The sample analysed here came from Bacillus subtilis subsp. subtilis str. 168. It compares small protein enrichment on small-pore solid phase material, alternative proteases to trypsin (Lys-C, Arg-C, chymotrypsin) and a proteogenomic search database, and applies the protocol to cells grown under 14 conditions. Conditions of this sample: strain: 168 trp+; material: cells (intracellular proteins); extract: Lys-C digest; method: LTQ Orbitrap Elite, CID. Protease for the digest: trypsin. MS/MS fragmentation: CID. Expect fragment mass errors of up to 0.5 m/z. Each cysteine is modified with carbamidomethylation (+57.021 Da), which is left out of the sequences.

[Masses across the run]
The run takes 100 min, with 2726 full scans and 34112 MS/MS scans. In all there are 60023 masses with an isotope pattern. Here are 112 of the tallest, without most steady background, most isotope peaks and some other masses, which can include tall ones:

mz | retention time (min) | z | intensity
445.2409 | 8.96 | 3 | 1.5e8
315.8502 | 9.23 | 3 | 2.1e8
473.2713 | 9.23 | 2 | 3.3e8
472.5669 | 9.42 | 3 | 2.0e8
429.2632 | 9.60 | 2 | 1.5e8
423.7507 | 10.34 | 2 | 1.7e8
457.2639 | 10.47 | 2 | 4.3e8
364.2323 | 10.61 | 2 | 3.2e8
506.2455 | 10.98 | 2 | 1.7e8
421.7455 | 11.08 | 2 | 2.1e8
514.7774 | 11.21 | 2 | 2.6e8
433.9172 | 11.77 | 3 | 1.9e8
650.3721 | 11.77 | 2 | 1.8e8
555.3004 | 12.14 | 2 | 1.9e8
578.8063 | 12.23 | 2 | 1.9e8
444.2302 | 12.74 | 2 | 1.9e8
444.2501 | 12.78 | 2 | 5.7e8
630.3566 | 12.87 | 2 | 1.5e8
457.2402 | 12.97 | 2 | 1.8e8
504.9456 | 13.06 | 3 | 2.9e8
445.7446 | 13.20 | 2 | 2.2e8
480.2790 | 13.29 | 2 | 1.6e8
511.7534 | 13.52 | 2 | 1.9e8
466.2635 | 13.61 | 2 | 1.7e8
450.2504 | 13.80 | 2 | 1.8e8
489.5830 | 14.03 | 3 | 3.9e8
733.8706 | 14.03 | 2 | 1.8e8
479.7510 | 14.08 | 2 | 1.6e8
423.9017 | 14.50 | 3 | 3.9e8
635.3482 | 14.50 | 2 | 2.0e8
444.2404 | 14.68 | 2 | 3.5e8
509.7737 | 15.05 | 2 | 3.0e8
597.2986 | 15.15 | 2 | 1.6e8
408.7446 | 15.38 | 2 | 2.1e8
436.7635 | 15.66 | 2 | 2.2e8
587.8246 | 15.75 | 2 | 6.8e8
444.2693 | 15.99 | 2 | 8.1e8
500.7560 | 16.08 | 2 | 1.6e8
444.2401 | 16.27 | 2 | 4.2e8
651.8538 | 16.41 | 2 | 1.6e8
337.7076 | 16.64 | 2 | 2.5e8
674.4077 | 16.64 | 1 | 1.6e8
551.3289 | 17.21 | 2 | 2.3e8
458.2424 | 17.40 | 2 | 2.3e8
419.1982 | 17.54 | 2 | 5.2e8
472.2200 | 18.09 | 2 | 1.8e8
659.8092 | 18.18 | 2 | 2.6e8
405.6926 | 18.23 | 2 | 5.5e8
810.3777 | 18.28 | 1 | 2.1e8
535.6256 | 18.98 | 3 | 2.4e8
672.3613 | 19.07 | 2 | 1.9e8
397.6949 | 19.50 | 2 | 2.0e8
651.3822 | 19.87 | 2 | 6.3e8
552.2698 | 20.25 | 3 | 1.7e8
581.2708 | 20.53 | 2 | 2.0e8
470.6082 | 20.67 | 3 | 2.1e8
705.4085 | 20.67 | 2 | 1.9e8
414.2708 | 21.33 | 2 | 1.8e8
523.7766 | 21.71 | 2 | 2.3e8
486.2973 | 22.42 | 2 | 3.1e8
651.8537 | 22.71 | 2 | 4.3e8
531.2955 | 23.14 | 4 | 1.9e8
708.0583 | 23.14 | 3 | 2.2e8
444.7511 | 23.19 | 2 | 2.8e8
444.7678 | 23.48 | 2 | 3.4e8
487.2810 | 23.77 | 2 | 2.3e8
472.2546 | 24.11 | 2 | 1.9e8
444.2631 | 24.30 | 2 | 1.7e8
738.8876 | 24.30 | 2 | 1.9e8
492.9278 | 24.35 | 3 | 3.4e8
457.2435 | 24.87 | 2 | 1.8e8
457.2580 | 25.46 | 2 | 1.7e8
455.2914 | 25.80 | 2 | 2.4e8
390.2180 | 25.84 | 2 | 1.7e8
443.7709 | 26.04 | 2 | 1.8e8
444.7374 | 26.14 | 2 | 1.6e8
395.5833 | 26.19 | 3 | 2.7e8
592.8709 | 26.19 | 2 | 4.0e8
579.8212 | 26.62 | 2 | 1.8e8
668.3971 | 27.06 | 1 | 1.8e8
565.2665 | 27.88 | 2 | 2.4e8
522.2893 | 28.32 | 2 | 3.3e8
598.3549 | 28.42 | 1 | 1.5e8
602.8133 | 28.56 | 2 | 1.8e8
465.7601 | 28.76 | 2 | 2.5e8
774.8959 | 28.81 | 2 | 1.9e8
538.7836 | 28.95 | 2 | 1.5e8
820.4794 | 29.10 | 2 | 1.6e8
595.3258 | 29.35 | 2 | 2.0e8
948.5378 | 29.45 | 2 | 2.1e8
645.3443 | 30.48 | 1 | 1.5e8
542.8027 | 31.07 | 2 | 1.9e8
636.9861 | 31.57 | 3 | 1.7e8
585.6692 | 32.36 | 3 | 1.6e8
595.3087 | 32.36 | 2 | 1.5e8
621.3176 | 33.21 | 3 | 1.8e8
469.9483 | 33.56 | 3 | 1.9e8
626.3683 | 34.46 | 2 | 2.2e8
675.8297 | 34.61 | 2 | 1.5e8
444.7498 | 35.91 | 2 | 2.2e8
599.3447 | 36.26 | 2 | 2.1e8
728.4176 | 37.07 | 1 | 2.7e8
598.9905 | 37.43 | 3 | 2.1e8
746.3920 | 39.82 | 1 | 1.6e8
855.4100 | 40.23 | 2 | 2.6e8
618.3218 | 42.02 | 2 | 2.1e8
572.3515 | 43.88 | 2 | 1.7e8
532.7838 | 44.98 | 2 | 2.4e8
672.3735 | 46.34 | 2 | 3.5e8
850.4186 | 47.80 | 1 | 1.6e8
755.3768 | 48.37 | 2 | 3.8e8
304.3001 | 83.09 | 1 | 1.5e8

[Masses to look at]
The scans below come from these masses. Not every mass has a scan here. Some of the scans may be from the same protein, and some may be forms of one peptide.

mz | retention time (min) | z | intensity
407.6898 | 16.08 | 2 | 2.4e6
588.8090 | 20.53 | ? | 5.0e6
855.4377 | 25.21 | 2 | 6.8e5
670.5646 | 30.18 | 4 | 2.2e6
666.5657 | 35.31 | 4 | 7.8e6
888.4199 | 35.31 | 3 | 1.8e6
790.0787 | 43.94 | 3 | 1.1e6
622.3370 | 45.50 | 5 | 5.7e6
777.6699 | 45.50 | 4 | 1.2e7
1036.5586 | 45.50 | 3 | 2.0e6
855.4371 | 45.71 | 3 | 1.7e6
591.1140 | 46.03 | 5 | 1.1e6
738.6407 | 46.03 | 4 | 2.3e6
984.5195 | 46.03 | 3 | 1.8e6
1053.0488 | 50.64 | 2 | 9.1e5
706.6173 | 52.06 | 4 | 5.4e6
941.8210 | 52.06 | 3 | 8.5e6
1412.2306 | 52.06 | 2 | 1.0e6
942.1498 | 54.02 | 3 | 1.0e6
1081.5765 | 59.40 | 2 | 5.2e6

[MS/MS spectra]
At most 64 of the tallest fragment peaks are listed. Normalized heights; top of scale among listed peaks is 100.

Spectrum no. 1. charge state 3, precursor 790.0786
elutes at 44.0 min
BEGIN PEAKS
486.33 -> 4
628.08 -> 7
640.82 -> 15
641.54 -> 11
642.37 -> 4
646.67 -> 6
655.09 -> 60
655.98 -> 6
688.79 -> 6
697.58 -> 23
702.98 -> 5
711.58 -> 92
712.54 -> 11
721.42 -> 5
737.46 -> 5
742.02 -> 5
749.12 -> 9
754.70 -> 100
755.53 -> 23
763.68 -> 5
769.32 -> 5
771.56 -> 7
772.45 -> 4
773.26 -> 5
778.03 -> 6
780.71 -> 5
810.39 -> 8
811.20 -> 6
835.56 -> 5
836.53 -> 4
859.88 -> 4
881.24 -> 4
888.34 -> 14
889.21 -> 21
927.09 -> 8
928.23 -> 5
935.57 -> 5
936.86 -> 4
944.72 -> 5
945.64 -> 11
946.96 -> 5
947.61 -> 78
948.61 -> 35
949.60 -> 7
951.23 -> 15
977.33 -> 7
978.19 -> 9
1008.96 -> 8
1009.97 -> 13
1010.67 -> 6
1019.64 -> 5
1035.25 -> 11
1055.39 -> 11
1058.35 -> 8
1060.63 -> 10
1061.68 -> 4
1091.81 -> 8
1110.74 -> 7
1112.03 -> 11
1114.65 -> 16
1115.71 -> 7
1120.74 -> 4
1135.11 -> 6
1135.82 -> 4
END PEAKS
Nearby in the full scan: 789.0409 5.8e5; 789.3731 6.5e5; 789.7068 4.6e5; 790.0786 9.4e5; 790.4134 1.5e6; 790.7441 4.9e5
Top candidate: GPVVDVRFEDGHLPEIYNAIK, probability 99%
Peaks accounted for:
* 721.42 = y6
* 947.61 = y8
* 1060.63 = y9
* 628.08 = y11^2+
* 951.23 = y16^2+
* 1058.35 = y18^2+
* 1114.65 = b10
* 655.09 = b12^2+
* 711.58 = b13^2+
* 1019.64 = b18^2+
* 1055.39 = b19^2+
* 1112.03 = b20^2+
* 948.61 = y8 isotope
* 1061.68 = y9 isotope
* 1115.71 = b10 isotope

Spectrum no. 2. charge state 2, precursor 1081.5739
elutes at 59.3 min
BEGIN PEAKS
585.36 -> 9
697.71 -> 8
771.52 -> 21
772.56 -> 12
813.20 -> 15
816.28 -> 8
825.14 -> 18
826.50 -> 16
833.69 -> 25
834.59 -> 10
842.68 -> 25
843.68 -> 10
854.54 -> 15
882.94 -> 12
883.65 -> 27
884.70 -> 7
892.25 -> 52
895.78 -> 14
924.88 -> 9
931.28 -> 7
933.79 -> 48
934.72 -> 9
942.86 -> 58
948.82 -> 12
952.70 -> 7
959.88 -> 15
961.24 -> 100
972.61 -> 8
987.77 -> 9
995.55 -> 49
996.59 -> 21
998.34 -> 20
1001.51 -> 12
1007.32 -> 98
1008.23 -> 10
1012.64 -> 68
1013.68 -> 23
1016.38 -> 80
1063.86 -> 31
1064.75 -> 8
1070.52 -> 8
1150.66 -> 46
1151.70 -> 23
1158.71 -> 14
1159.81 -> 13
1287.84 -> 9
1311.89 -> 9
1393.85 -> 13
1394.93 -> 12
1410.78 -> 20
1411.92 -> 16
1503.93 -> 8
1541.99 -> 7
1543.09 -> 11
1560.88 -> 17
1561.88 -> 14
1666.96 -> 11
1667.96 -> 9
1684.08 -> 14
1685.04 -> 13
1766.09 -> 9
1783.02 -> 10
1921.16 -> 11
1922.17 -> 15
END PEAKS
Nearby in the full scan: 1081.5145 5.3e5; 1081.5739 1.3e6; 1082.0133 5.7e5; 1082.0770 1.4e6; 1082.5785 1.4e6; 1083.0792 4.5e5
Top candidate: QIPLARFGEPSDVSSVVTFL, probability 99%
Peaks accounted for:
* 1150.66 = y11
* 1921.16 = y18
* 961.24 = y18^2+
* 826.50 = b7
* 883.65 = b8
* 1012.64 = b9
* 1410.78 = b13
* 842.68 = b16^2+
* 1783.02 = b17
* 892.25 = b17^2+
* 942.86 = b18^2+
* 1016.38 = b19^2+
* 995.55 = b9-17
* 1393.85 = b13-17
* 1666.96 = b16-17
* 884.70 = b8 isotope
* 996.59 = b9-17 isotope
* 1013.68 = b9 isotope
* 1151.70 = y11 isotope
* 1394.93 = b13-17 isotope
* 1411.92 = b13 isotope
* 1667.96 = b16-17 isotope
* 1922.17 = y18 isotope

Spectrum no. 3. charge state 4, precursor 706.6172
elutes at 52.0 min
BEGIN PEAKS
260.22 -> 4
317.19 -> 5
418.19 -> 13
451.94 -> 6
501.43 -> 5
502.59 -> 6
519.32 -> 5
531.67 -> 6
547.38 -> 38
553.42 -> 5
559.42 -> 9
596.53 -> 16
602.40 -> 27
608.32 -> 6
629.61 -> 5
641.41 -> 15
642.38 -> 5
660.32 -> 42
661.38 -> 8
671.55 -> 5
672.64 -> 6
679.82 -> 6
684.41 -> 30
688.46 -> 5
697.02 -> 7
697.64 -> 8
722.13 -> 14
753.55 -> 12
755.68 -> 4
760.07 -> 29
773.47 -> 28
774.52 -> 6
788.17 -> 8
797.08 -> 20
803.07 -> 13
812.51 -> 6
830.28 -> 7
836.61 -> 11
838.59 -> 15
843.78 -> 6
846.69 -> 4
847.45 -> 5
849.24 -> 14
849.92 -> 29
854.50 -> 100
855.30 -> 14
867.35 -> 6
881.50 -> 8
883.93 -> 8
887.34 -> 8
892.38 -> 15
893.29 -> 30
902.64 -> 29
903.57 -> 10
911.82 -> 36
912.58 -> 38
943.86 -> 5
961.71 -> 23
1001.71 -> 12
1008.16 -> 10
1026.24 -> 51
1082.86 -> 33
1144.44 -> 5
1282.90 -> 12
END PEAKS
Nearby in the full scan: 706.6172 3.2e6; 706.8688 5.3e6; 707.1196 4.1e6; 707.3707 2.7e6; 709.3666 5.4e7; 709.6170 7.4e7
Top candidate: DPIHRQAPSFDQLSTEVEILETGIK, probability 98%
Peaks accounted for:
* 260.22 = y2
* 317.19 = y3
* 418.19 = y4
* 547.38 = y5
* 660.32 = y6
* 773.47 = y7
* 451.94 = y8^2+
* 1001.71 = y9
* 501.43 = y9^2+
* 697.02 = b12^2+
* 753.55 = b13^2+
* 797.08 = b14^2+
* 847.45 = b15^2+
* 961.71 = b17^2+
* 641.41 = b17^3+
* 1026.24 = b18^2+
* 684.41 = b18^3+
* 1082.86 = b19^2+
* 722.13 = b19^3+
* 760.07 = b20^3+
* 803.07 = b21^3+
* 836.61 = b22^3+
* 1282.90 = b23^2+
* 893.29 = b24^3+
* 602.40 = b5-17 or b16-18^3+
* 902.64 = y8 or y16-18^2+
* 911.82 = y16^2+ or b16^2+
* 661.38 = y6 isotope
* 774.52 = y7 isotope

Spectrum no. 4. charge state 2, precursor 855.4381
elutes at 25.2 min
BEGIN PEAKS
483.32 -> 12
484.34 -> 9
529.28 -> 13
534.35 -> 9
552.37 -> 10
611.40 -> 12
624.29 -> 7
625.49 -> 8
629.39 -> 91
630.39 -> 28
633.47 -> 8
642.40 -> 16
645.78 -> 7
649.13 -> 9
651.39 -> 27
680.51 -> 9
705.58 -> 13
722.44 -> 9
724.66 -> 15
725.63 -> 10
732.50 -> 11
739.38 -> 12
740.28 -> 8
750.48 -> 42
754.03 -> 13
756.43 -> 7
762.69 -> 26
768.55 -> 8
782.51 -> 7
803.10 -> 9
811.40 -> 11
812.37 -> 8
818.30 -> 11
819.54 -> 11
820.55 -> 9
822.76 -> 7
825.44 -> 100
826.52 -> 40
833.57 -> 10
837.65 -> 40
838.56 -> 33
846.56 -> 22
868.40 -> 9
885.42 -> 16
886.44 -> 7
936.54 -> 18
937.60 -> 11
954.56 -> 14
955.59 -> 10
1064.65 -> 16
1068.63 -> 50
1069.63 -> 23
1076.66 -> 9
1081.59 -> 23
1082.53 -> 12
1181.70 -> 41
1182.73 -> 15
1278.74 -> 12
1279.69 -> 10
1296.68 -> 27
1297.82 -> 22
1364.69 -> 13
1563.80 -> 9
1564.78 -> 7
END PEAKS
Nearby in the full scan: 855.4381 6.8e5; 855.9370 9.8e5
Top candidate: GENIDLNEPVPADAKK, probability 99%
Peaks accounted for:
* 629.39 = y6
* 825.44 = y8
* 954.56 = y9
* 1068.63 = y10
* 1181.70 = y11
* 1296.68 = y12
* 649.13 = y12^2+
* 705.58 = y13^2+
* 762.69 = y14^2+
* 529.28 = b5
* 642.40 = b6
* 756.43 = b7
* 885.42 = b8
* 1081.59 = b10
* 1364.69 = b13
* 1563.80 = b15
* 782.51 = b15^2+
* 611.40 = y6-18
* 936.54 = y9-18
* 1278.74 = y12-18
* 624.29 = b6-18
* 739.38 = b7-17
* 868.40 = b8-17
* 846.56 = parent-18^2+
* 630.39 = y6 isotope
* 740.28 = b7-17 isotope
* 826.52 = y8 isotope
* 886.44 = b8 isotope
* 937.60 = y9-18 isotope
* 955.59 = y9 isotope
* 1069.63 = y10 isotope
* 1082.53 = b10 isotope
* 1182.73 = y11 isotope
* 1297.82 = y12 isotope
* 1564.78 = b15 isotope

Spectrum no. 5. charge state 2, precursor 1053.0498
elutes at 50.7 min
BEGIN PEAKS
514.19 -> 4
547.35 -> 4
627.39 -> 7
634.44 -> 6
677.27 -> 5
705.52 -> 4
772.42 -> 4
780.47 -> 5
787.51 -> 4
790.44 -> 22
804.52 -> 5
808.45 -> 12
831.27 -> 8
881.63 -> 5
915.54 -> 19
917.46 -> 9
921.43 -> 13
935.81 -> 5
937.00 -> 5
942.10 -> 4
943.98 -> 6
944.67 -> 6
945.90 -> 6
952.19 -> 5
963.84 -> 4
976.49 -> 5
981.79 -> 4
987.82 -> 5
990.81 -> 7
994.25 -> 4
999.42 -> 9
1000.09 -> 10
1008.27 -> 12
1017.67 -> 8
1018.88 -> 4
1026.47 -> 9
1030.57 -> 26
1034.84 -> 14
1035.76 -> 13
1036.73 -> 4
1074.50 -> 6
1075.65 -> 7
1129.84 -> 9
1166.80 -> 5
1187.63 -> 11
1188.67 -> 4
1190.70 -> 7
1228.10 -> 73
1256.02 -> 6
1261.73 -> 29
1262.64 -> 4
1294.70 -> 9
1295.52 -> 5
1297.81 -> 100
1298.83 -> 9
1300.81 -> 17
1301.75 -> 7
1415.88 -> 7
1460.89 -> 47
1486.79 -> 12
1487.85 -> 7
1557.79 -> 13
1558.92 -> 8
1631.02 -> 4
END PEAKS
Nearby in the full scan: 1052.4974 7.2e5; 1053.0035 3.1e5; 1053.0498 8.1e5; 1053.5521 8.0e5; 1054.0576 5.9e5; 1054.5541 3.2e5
Top candidate: LTEMGIYPAVDPLASTSRAL, probability 99%
Peaks accounted for:
* 547.35 = y5
* 634.44 = y6
* 705.52 = y7
* 915.54 = y9
* 1030.57 = y10
* 1129.84 = y11
* 1297.81 = y13
* 1460.89 = y14
* 787.51 = y15^2+
* 1631.02 = y16
* 881.63 = y17^2+
* 808.45 = b7
* 976.49 = b9
* 1075.65 = b10
* 1190.70 = b11
* 1558.92 = b15
* 627.39 = b6-18
* 790.44 = b7-18
* 780.47 = a7
* 1298.83 = y13 isotope

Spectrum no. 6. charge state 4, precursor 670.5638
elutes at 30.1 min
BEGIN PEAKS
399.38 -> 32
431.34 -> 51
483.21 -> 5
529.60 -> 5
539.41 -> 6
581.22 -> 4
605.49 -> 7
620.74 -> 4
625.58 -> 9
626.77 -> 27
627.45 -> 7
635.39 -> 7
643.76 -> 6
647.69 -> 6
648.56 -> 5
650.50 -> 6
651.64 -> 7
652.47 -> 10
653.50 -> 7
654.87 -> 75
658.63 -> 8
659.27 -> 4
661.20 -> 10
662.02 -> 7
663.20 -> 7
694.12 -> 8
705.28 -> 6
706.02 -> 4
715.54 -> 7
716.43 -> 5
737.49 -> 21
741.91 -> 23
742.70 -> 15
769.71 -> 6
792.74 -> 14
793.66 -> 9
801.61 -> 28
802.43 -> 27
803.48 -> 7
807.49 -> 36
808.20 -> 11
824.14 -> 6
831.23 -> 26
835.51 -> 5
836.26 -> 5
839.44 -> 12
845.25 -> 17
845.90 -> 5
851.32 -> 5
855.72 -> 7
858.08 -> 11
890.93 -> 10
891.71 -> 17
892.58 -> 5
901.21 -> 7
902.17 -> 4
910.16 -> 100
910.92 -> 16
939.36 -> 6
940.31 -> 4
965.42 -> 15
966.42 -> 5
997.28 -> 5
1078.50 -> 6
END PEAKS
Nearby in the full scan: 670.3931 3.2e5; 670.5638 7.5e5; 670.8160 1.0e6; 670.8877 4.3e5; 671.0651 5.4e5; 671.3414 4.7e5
Top candidate: GREACLDYIQSHWSDM[Oxidation]RPNSLK, probability 90%
Peaks accounted for:
* 431.34 = y7^2+
* 625.58 = y10^2+
* 737.49 = y12^2+
* 801.61 = y13^2+
* 858.08 = y14^2+
* 626.77 = y15^3+
* 965.42 = b8
* 1078.50 = b9
* 910.16 = b15^2+
* 807.49 = b20^3+
* 845.25 = b21^3+
* 966.42 = b8 isotope

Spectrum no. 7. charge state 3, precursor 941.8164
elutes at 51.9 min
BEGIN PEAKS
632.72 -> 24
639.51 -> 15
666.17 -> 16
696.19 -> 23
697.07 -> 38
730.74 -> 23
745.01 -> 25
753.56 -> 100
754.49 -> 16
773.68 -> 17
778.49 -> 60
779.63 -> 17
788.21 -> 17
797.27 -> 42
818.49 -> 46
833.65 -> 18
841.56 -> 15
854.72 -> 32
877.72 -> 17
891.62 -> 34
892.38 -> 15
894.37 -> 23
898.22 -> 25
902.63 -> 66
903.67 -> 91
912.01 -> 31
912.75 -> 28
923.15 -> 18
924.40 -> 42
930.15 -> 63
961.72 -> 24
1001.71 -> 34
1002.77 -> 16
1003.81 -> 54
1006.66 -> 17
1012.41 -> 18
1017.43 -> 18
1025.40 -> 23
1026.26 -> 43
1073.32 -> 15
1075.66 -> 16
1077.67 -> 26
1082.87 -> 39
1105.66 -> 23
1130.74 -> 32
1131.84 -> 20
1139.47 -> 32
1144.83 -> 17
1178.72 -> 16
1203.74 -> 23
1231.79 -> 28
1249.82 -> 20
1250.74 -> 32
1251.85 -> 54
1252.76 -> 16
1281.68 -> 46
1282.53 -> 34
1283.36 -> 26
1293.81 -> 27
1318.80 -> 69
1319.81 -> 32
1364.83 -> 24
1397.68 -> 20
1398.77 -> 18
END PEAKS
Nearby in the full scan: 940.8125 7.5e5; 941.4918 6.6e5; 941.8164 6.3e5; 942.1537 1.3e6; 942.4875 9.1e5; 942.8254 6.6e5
Same neutral mass as scan 3, in a different charge state and at about the same time. Shared peaks include scan 3's b12^2+, b13^2+, b14^2+, b17^2+, b18^2+, b19^2+, y7 and y9.
Top candidate: DPIHRQAPSFDQLSTEVEILETGIK, probability 99%
Peaks accounted for:
* 773.68 = y7
* 902.63 = y8
* 1001.71 = y9
* 1130.74 = y10
* 1231.79 = y11
* 1318.80 = y12
* 1003.81 = y18^2+
* 1249.82 = y22^2+
* 818.49 = b7
* 697.07 = b12^2+
* 753.56 = b13^2+
* 797.27 = b14^2+
* 961.72 = b17^2+
* 1026.26 = b18^2+
* 1082.87 = b19^2+
* 1139.47 = b20^2+
* 1203.74 = b21^2+
* 788.21 = b14-18^2+ or y21^3+
* 1002.77 = y9 isotope
* 1131.84 = y10 isotope
* 1319.81 = y12 isotope

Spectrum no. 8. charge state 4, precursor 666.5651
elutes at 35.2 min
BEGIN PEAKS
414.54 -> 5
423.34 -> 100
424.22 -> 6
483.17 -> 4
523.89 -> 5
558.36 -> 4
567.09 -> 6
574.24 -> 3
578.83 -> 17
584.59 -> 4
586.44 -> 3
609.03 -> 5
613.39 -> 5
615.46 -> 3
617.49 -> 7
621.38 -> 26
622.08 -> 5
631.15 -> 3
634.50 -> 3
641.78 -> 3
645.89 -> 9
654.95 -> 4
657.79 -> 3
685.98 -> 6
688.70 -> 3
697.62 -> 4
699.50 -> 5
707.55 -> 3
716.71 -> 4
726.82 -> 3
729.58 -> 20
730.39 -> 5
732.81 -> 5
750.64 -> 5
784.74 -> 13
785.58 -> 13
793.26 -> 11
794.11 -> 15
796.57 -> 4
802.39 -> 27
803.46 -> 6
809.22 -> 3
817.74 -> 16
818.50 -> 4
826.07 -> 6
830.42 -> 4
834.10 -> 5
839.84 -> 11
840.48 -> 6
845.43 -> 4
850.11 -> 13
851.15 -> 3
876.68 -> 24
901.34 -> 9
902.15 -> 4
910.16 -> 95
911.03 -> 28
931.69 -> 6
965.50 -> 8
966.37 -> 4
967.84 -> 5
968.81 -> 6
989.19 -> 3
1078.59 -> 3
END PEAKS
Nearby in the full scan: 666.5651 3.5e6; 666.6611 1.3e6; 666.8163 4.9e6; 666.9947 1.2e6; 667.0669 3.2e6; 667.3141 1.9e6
Compared with scan 6, the neutral mass is about 15.99 Da lighter. Shared peaks include scan 6's b8, b9 and b15^2+. Shifted by that mass, divided by the ion's charge: scan 6's b21^3+ to 839.84, y7^2+ to 423.34, y12^2+ to 729.58, y13^2+ to 793.26, y14^2+ to 850.11.
Top candidate: GREACLDYIQSHWSDMRPNSLK, probability 99%
Peaks accounted for:
* 558.36 = y5
* 845.43 = y7
* 423.34 = y7^2+
* 685.98 = y11^2+
* 729.58 = y12^2+
* 793.26 = y13^2+
* 850.11 = y14^2+
* 621.38 = y15^3+
* 817.74 = y20^3+
* 574.24 = b5
* 802.39 = b7
* 965.50 = b8
* 1078.59 = b9
* 910.16 = b15^2+
* 839.84 = b21^3+
* 901.34 = b15-17^2+ or b15-18^2+
* 803.46 = b7 isotope
* 966.37 = b8 isotope

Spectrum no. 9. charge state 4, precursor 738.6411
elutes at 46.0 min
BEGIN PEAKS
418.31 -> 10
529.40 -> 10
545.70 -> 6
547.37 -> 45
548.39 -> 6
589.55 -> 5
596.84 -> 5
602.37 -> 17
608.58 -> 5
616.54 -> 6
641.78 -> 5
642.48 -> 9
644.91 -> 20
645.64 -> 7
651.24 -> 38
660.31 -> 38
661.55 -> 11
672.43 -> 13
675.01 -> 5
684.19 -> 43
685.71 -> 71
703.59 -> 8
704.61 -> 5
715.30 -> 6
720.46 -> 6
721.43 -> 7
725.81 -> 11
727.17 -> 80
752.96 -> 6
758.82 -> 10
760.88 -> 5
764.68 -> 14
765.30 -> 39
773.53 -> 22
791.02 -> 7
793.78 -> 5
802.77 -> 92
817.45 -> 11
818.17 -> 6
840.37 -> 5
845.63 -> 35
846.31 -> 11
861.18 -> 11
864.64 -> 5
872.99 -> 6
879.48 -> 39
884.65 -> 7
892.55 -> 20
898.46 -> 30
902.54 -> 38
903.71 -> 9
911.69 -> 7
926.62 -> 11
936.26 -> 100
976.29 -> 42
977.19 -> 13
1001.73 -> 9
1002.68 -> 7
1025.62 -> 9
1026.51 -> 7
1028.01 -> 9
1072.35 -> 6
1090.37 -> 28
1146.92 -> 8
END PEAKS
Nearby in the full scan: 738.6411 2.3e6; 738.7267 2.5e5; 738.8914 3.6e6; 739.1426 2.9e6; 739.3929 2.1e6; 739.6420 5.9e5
Relative to scan 3, this peptide measures about 128.10 Da heavier. Shared peaks include scan 3's y4, y5, y6, y7 and y9. Moved by the same mass, divided by the ion's charge: scan 3's b12^2+ to 760.88 (b13^2+ here), b13^2+ to 817.45 (b14^2+ here), b14^2+ to 861.18 (b15^2+ here), b17^3+ to 684.19 (b18^3+ here), b18^2+ to 1090.37 (b19^2+ here).
Top candidate: KDPIHRQAPSFDQLSTEVEILETGIK, probability 99%
Peaks accounted for:
* 418.31 = y4
* 547.37 = y5
* 660.31 = y6
* 773.53 = y7
* 902.54 = y8
* 1001.73 = y9
* 616.54 = y11^2+
* 760.88 = b13^2+
* 817.45 = b14^2+
* 861.18 = b15^2+
* 976.29 = b17^2+
* 651.24 = b17^3+
* 684.19 = b18^3+
* 1090.37 = b19^2+
* 727.17 = b19^3+
* 1146.92 = b20^2+
* 802.77 = b21^3+
* 845.63 = b22^3+
* 879.48 = b23^3+
* 898.46 = b24^3+
* 529.40 = y5-18
* 642.48 = y6-18
* 1025.62 = b18^2+ or b9-18
* 548.39 = y5 isotope
* 903.71 = y8 isotope
* 1002.68 = y9 isotope

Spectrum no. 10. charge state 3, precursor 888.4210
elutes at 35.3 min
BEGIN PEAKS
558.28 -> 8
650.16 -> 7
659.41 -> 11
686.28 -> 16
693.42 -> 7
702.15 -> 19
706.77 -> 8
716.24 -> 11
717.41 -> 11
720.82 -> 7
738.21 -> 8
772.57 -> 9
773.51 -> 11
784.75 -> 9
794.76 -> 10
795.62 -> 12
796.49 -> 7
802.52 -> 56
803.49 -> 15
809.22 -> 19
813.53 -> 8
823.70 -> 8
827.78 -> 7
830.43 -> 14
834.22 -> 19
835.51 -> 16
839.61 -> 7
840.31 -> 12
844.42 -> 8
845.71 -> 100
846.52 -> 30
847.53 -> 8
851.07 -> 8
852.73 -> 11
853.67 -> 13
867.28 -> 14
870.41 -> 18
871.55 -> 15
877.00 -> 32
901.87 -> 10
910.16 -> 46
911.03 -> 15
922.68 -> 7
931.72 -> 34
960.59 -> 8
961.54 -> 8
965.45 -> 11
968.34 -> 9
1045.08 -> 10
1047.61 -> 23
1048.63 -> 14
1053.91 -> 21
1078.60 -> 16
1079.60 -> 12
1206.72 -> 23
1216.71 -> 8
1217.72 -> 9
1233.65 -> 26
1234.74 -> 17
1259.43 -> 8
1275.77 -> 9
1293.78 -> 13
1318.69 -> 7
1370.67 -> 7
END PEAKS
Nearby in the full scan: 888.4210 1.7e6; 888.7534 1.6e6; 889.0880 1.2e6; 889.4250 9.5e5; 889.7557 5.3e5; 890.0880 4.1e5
The same neutral mass as scan 8, at another charge and at about the same time. Recurring here: that scan's b7, b8, b9, b15^2+, y5, y7 and y11^2+.
Top candidate: GREACLDYIQSHWSDMRPNSLK, probability 99%
Peaks accounted for:
* 558.28 = y5
* 845.71 = y7
* 960.59 = y8
* 1047.61 = y9
* 1233.65 = y10
* 1370.67 = y11
* 686.28 = y11^2+
* 931.72 = y15^2+
* 802.52 = b7
* 965.45 = b8
* 1078.60 = b9
* 1206.72 = b10
* 1293.78 = b11
* 716.24 = b12^2+
* 809.22 = b13^2+
* 852.73 = b14^2+
* 910.16 = b15^2+
* 1053.91 = b17^2+
* 1259.43 = b21^2+
* 922.68 = y15-18^2+
* 1216.71 = y10-17 or y20-18^2+
* 803.49 = b7 isotope
* 846.52 = y7 isotope
* 1048.63 = y9 isotope
* 1079.60 = b9 isotope
* 1234.74 = y10 isotope

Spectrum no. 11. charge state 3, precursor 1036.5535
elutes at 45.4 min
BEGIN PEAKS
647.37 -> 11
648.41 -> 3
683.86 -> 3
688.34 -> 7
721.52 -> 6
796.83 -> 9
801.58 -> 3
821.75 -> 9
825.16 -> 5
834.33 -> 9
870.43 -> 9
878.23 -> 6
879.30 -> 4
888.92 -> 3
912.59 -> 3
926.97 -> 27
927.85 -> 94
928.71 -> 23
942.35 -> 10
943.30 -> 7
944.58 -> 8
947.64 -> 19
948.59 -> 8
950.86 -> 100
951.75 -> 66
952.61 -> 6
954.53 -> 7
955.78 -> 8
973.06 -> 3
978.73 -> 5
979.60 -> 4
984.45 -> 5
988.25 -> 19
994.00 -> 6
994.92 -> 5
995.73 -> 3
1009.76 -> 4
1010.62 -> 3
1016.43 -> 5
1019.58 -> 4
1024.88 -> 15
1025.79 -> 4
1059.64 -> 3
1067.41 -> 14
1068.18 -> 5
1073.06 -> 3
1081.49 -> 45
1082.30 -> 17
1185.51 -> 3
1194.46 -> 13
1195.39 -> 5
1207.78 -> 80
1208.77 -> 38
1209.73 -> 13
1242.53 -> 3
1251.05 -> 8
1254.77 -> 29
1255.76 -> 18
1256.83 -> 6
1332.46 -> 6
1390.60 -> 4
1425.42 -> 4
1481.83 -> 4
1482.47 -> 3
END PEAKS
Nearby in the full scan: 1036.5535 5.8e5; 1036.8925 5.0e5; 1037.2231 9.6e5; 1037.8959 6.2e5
Compared with scan 1, this peptide measures about 739.42 Da heavier. Recurring here: that scan's y6, y8 and y16^2+. Shifted by that mass, divided by the ion's charge: that scan's b12^2+ to 1024.88 (b19^2+ here), b13^2+ to 1081.49 (b20^2+ here).
Top candidate: GRVSQVLGPVVDVRFEDGHLPEIYNAIK, probability 90%
Peaks accounted for:
* 721.52 = y6
* 947.64 = y8
* 1254.77 = y11
* 950.86 = y16^2+
* 1207.78 = b12
* 870.43 = b16^2+
* 927.85 = b17^2+
* 1024.88 = b19^2+
* 1081.49 = b20^2+
* 1194.46 = b22^2+
* 1251.05 = b23^2+
* 834.33 = b23^3+
* 1332.46 = b24^2+
* 988.25 = b27^3+
* 942.35 = y16-18^2+
* 796.83 = b15-18^2+ or b22^3+
* 948.59 = y8 isotope
* 1208.77 = b12 isotope
* 1255.76 = y11 isotope

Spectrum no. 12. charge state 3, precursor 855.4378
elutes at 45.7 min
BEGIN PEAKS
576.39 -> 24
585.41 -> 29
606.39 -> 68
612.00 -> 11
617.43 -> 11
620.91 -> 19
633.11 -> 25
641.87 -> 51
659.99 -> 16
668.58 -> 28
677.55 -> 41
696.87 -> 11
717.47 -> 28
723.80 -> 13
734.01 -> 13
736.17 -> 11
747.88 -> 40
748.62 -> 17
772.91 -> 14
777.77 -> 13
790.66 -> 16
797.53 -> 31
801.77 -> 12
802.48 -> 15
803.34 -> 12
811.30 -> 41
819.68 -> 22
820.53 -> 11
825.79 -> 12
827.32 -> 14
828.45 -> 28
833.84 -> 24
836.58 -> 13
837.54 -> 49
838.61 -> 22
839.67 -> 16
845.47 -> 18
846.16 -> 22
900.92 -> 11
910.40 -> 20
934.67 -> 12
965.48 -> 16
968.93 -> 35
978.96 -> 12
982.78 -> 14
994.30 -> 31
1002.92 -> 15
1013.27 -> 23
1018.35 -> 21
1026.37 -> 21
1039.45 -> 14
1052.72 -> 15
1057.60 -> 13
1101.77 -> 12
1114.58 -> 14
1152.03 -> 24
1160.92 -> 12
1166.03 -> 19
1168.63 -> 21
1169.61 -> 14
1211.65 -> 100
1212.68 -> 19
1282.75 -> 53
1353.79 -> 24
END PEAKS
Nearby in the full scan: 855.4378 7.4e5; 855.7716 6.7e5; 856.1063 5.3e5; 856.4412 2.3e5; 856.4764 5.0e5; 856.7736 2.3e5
Top candidate: ELASRNITVNAIAPGFISTDMTDK, probability 99%
Peaks accounted for:
* 797.53 = y7
* 910.40 = y8
* 1057.60 = y9
* 1114.58 = y10
* 1211.65 = y11
* 606.39 = y11^2+
* 734.01 = y14^2+
* 585.41 = b11^2+
* 1353.79 = b13
* 677.55 = b13^2+
* 1101.77 = b21^2+
* 668.58 = b13-18^2+
* 633.11 = b12-18^2+ or y12-18^2+
* 641.87 = y12^2+ or b12^2+
* 1282.75 = b12 or y12
* 1212.68 = y11 isotope

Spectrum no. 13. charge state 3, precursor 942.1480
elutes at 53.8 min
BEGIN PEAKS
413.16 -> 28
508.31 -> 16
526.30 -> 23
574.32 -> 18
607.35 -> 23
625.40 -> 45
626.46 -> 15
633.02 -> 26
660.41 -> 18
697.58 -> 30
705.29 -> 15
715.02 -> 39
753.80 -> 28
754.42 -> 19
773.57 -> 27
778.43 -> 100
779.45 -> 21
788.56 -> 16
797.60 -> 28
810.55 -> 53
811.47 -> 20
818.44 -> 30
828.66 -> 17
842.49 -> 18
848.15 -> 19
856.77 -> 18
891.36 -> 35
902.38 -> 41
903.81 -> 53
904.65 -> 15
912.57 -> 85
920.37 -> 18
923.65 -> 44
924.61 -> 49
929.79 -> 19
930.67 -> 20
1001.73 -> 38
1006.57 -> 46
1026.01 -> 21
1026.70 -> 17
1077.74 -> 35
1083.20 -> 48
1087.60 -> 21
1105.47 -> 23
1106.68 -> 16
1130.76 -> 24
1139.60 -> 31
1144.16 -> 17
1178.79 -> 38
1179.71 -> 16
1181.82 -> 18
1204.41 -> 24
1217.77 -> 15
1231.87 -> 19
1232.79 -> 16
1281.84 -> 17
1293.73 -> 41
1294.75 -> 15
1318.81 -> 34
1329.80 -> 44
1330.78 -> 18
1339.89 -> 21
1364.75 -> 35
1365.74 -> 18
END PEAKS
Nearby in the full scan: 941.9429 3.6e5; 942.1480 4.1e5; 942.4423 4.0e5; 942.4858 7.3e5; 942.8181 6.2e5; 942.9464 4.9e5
Against scan 3, the neutral mass is about 0.98 Da heavier. Shared peaks include scan 3's b13^2+, b18^2+, b19^2+, y6, y7 and y9.
Top candidate: DPIHRQAPSFDQ[Deamidated]LSTEVEILETGIK, probability 75%; or DPIHRQ[Deamidated]APSFDQLSTEVEILETGIK, probability 15%
Peaks accounted for, assuming the first:
* 660.41 = y6
* 773.57 = y7
* 902.38 = y8
* 1001.73 = y9
* 1130.76 = y10
* 1231.87 = y11
* 1318.81 = y12
* 1181.82 = y21^2+
* 818.44 = b7
* 633.02 = b11^2+
* 697.58 = b12^2+
* 753.80 = b13^2+
* 797.60 = b14^2+
* 848.15 = b15^2+
* 1026.70 = b18^2+
* 1083.20 = b19^2+
* 1139.60 = b20^2+
* 1204.41 = b21^2+
* 1339.89 = b24^2+
* 788.56 = b14-18^2+ or y21^3+
* 1232.79 = y11 isotope

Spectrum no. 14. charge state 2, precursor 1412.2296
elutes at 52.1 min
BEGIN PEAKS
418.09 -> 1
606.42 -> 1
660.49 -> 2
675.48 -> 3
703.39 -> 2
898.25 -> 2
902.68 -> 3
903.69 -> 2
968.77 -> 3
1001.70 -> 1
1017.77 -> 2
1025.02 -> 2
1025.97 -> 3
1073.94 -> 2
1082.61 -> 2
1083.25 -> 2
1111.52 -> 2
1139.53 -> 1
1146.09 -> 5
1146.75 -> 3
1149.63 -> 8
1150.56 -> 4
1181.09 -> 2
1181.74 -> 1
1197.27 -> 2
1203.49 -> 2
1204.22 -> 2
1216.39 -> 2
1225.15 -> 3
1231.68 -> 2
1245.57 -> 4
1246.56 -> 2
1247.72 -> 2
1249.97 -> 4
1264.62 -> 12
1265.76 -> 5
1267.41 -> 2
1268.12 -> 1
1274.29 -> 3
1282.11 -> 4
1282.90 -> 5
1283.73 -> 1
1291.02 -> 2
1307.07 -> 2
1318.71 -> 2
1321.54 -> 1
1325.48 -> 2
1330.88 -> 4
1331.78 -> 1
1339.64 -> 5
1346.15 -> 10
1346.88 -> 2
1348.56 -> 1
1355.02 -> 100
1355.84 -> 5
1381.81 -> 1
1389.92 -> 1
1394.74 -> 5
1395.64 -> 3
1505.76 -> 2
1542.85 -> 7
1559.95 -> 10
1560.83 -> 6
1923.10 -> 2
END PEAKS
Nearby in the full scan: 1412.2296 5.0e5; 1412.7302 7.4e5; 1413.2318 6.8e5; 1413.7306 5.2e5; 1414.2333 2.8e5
Same neutral mass as scan 3, at another charge and at about the same time. Shared peaks include that scan's b19^2+, b23^2+ and y6.
Top candidate: DPIHRQAPSFDQLSTEVEILETGIK, probability 99%
Peaks accounted for:
* 660.49 = y6
* 902.68 = y8
* 1559.95 = y14
* 1249.97 = y22^2+
* 1355.02 = y24^2+
* 1149.63 = b10
* 1264.62 = b11
* 1082.61 = b19^2+
* 1282.90 = b23^2+
* 1542.85 = y14-17
* 1346.15 = y24-18^2+
* 903.69 = y8 isotope
* 1150.56 = b10 isotope
* 1265.76 = b11 isotope
* 1560.83 = y14 isotope

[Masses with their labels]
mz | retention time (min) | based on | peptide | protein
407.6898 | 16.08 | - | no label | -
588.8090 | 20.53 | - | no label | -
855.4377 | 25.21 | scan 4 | GENIDLNEPVPADAKK | atpD
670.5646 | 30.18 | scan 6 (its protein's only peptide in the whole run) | GREACLDYIQSHWSDM[Oxidation]RPNSLK | ybdZ (rests on one peptide)
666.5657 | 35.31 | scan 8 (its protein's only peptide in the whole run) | GREACLDYIQSHWSDMRPNSLK | ybdZ (rests on one peptide)
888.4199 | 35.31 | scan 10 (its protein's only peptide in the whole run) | GREACLDYIQSHWSDMRPNSLK | ybdZ (rests on one peptide)
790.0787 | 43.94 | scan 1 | GPVVDVRFEDGHLPEIYNAIK | atpD
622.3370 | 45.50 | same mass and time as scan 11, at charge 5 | GRVSQVLGPVVDVRFEDGHLPEIYNAIK | atpD
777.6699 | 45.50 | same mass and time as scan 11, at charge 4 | GRVSQVLGPVVDVRFEDGHLPEIYNAIK | atpD
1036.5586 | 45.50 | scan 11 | GRVSQVLGPVVDVRFEDGHLPEIYNAIK | atpD
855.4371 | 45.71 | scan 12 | ELASRNITVNAIAPGFISTDMTDK | fabG
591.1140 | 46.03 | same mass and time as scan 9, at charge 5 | KDPIHRQAPSFDQLSTEVEILETGIK | atpD
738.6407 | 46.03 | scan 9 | KDPIHRQAPSFDQLSTEVEILETGIK | atpD
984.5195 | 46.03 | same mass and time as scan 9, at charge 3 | KDPIHRQAPSFDQLSTEVEILETGIK | atpD
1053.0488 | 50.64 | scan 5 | LTEMGIYPAVDPLASTSRAL | atpD
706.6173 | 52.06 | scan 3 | DPIHRQAPSFDQLSTEVEILETGIK | atpD
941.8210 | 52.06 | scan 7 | DPIHRQAPSFDQLSTEVEILETGIK | atpD
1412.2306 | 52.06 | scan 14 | DPIHRQAPSFDQLSTEVEILETGIK | atpD
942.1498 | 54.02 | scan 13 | DPIHRQAPSFDQ[Deamidated]LSTEVEILETGIK (site uncertain) | atpD
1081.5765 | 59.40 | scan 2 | QIPLARFGEPSDVSSVVTFL | fabG

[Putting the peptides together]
- Scans 1, 3, 4, 5, 7, 9, 11, 13 and 14: 6 peptides of ATP synthase subunit beta (atpD, P37809). These scans cover residues 4-31, 100-140 and 335-354 of its 473 residues.
- Scans 2 and 12: 2 peptides of 3-oxoacyl-[acyl-carrier-protein] reductase FabG (fabG, P51831). These scans cover residues 171-194 and 206-225 of its 246 residues.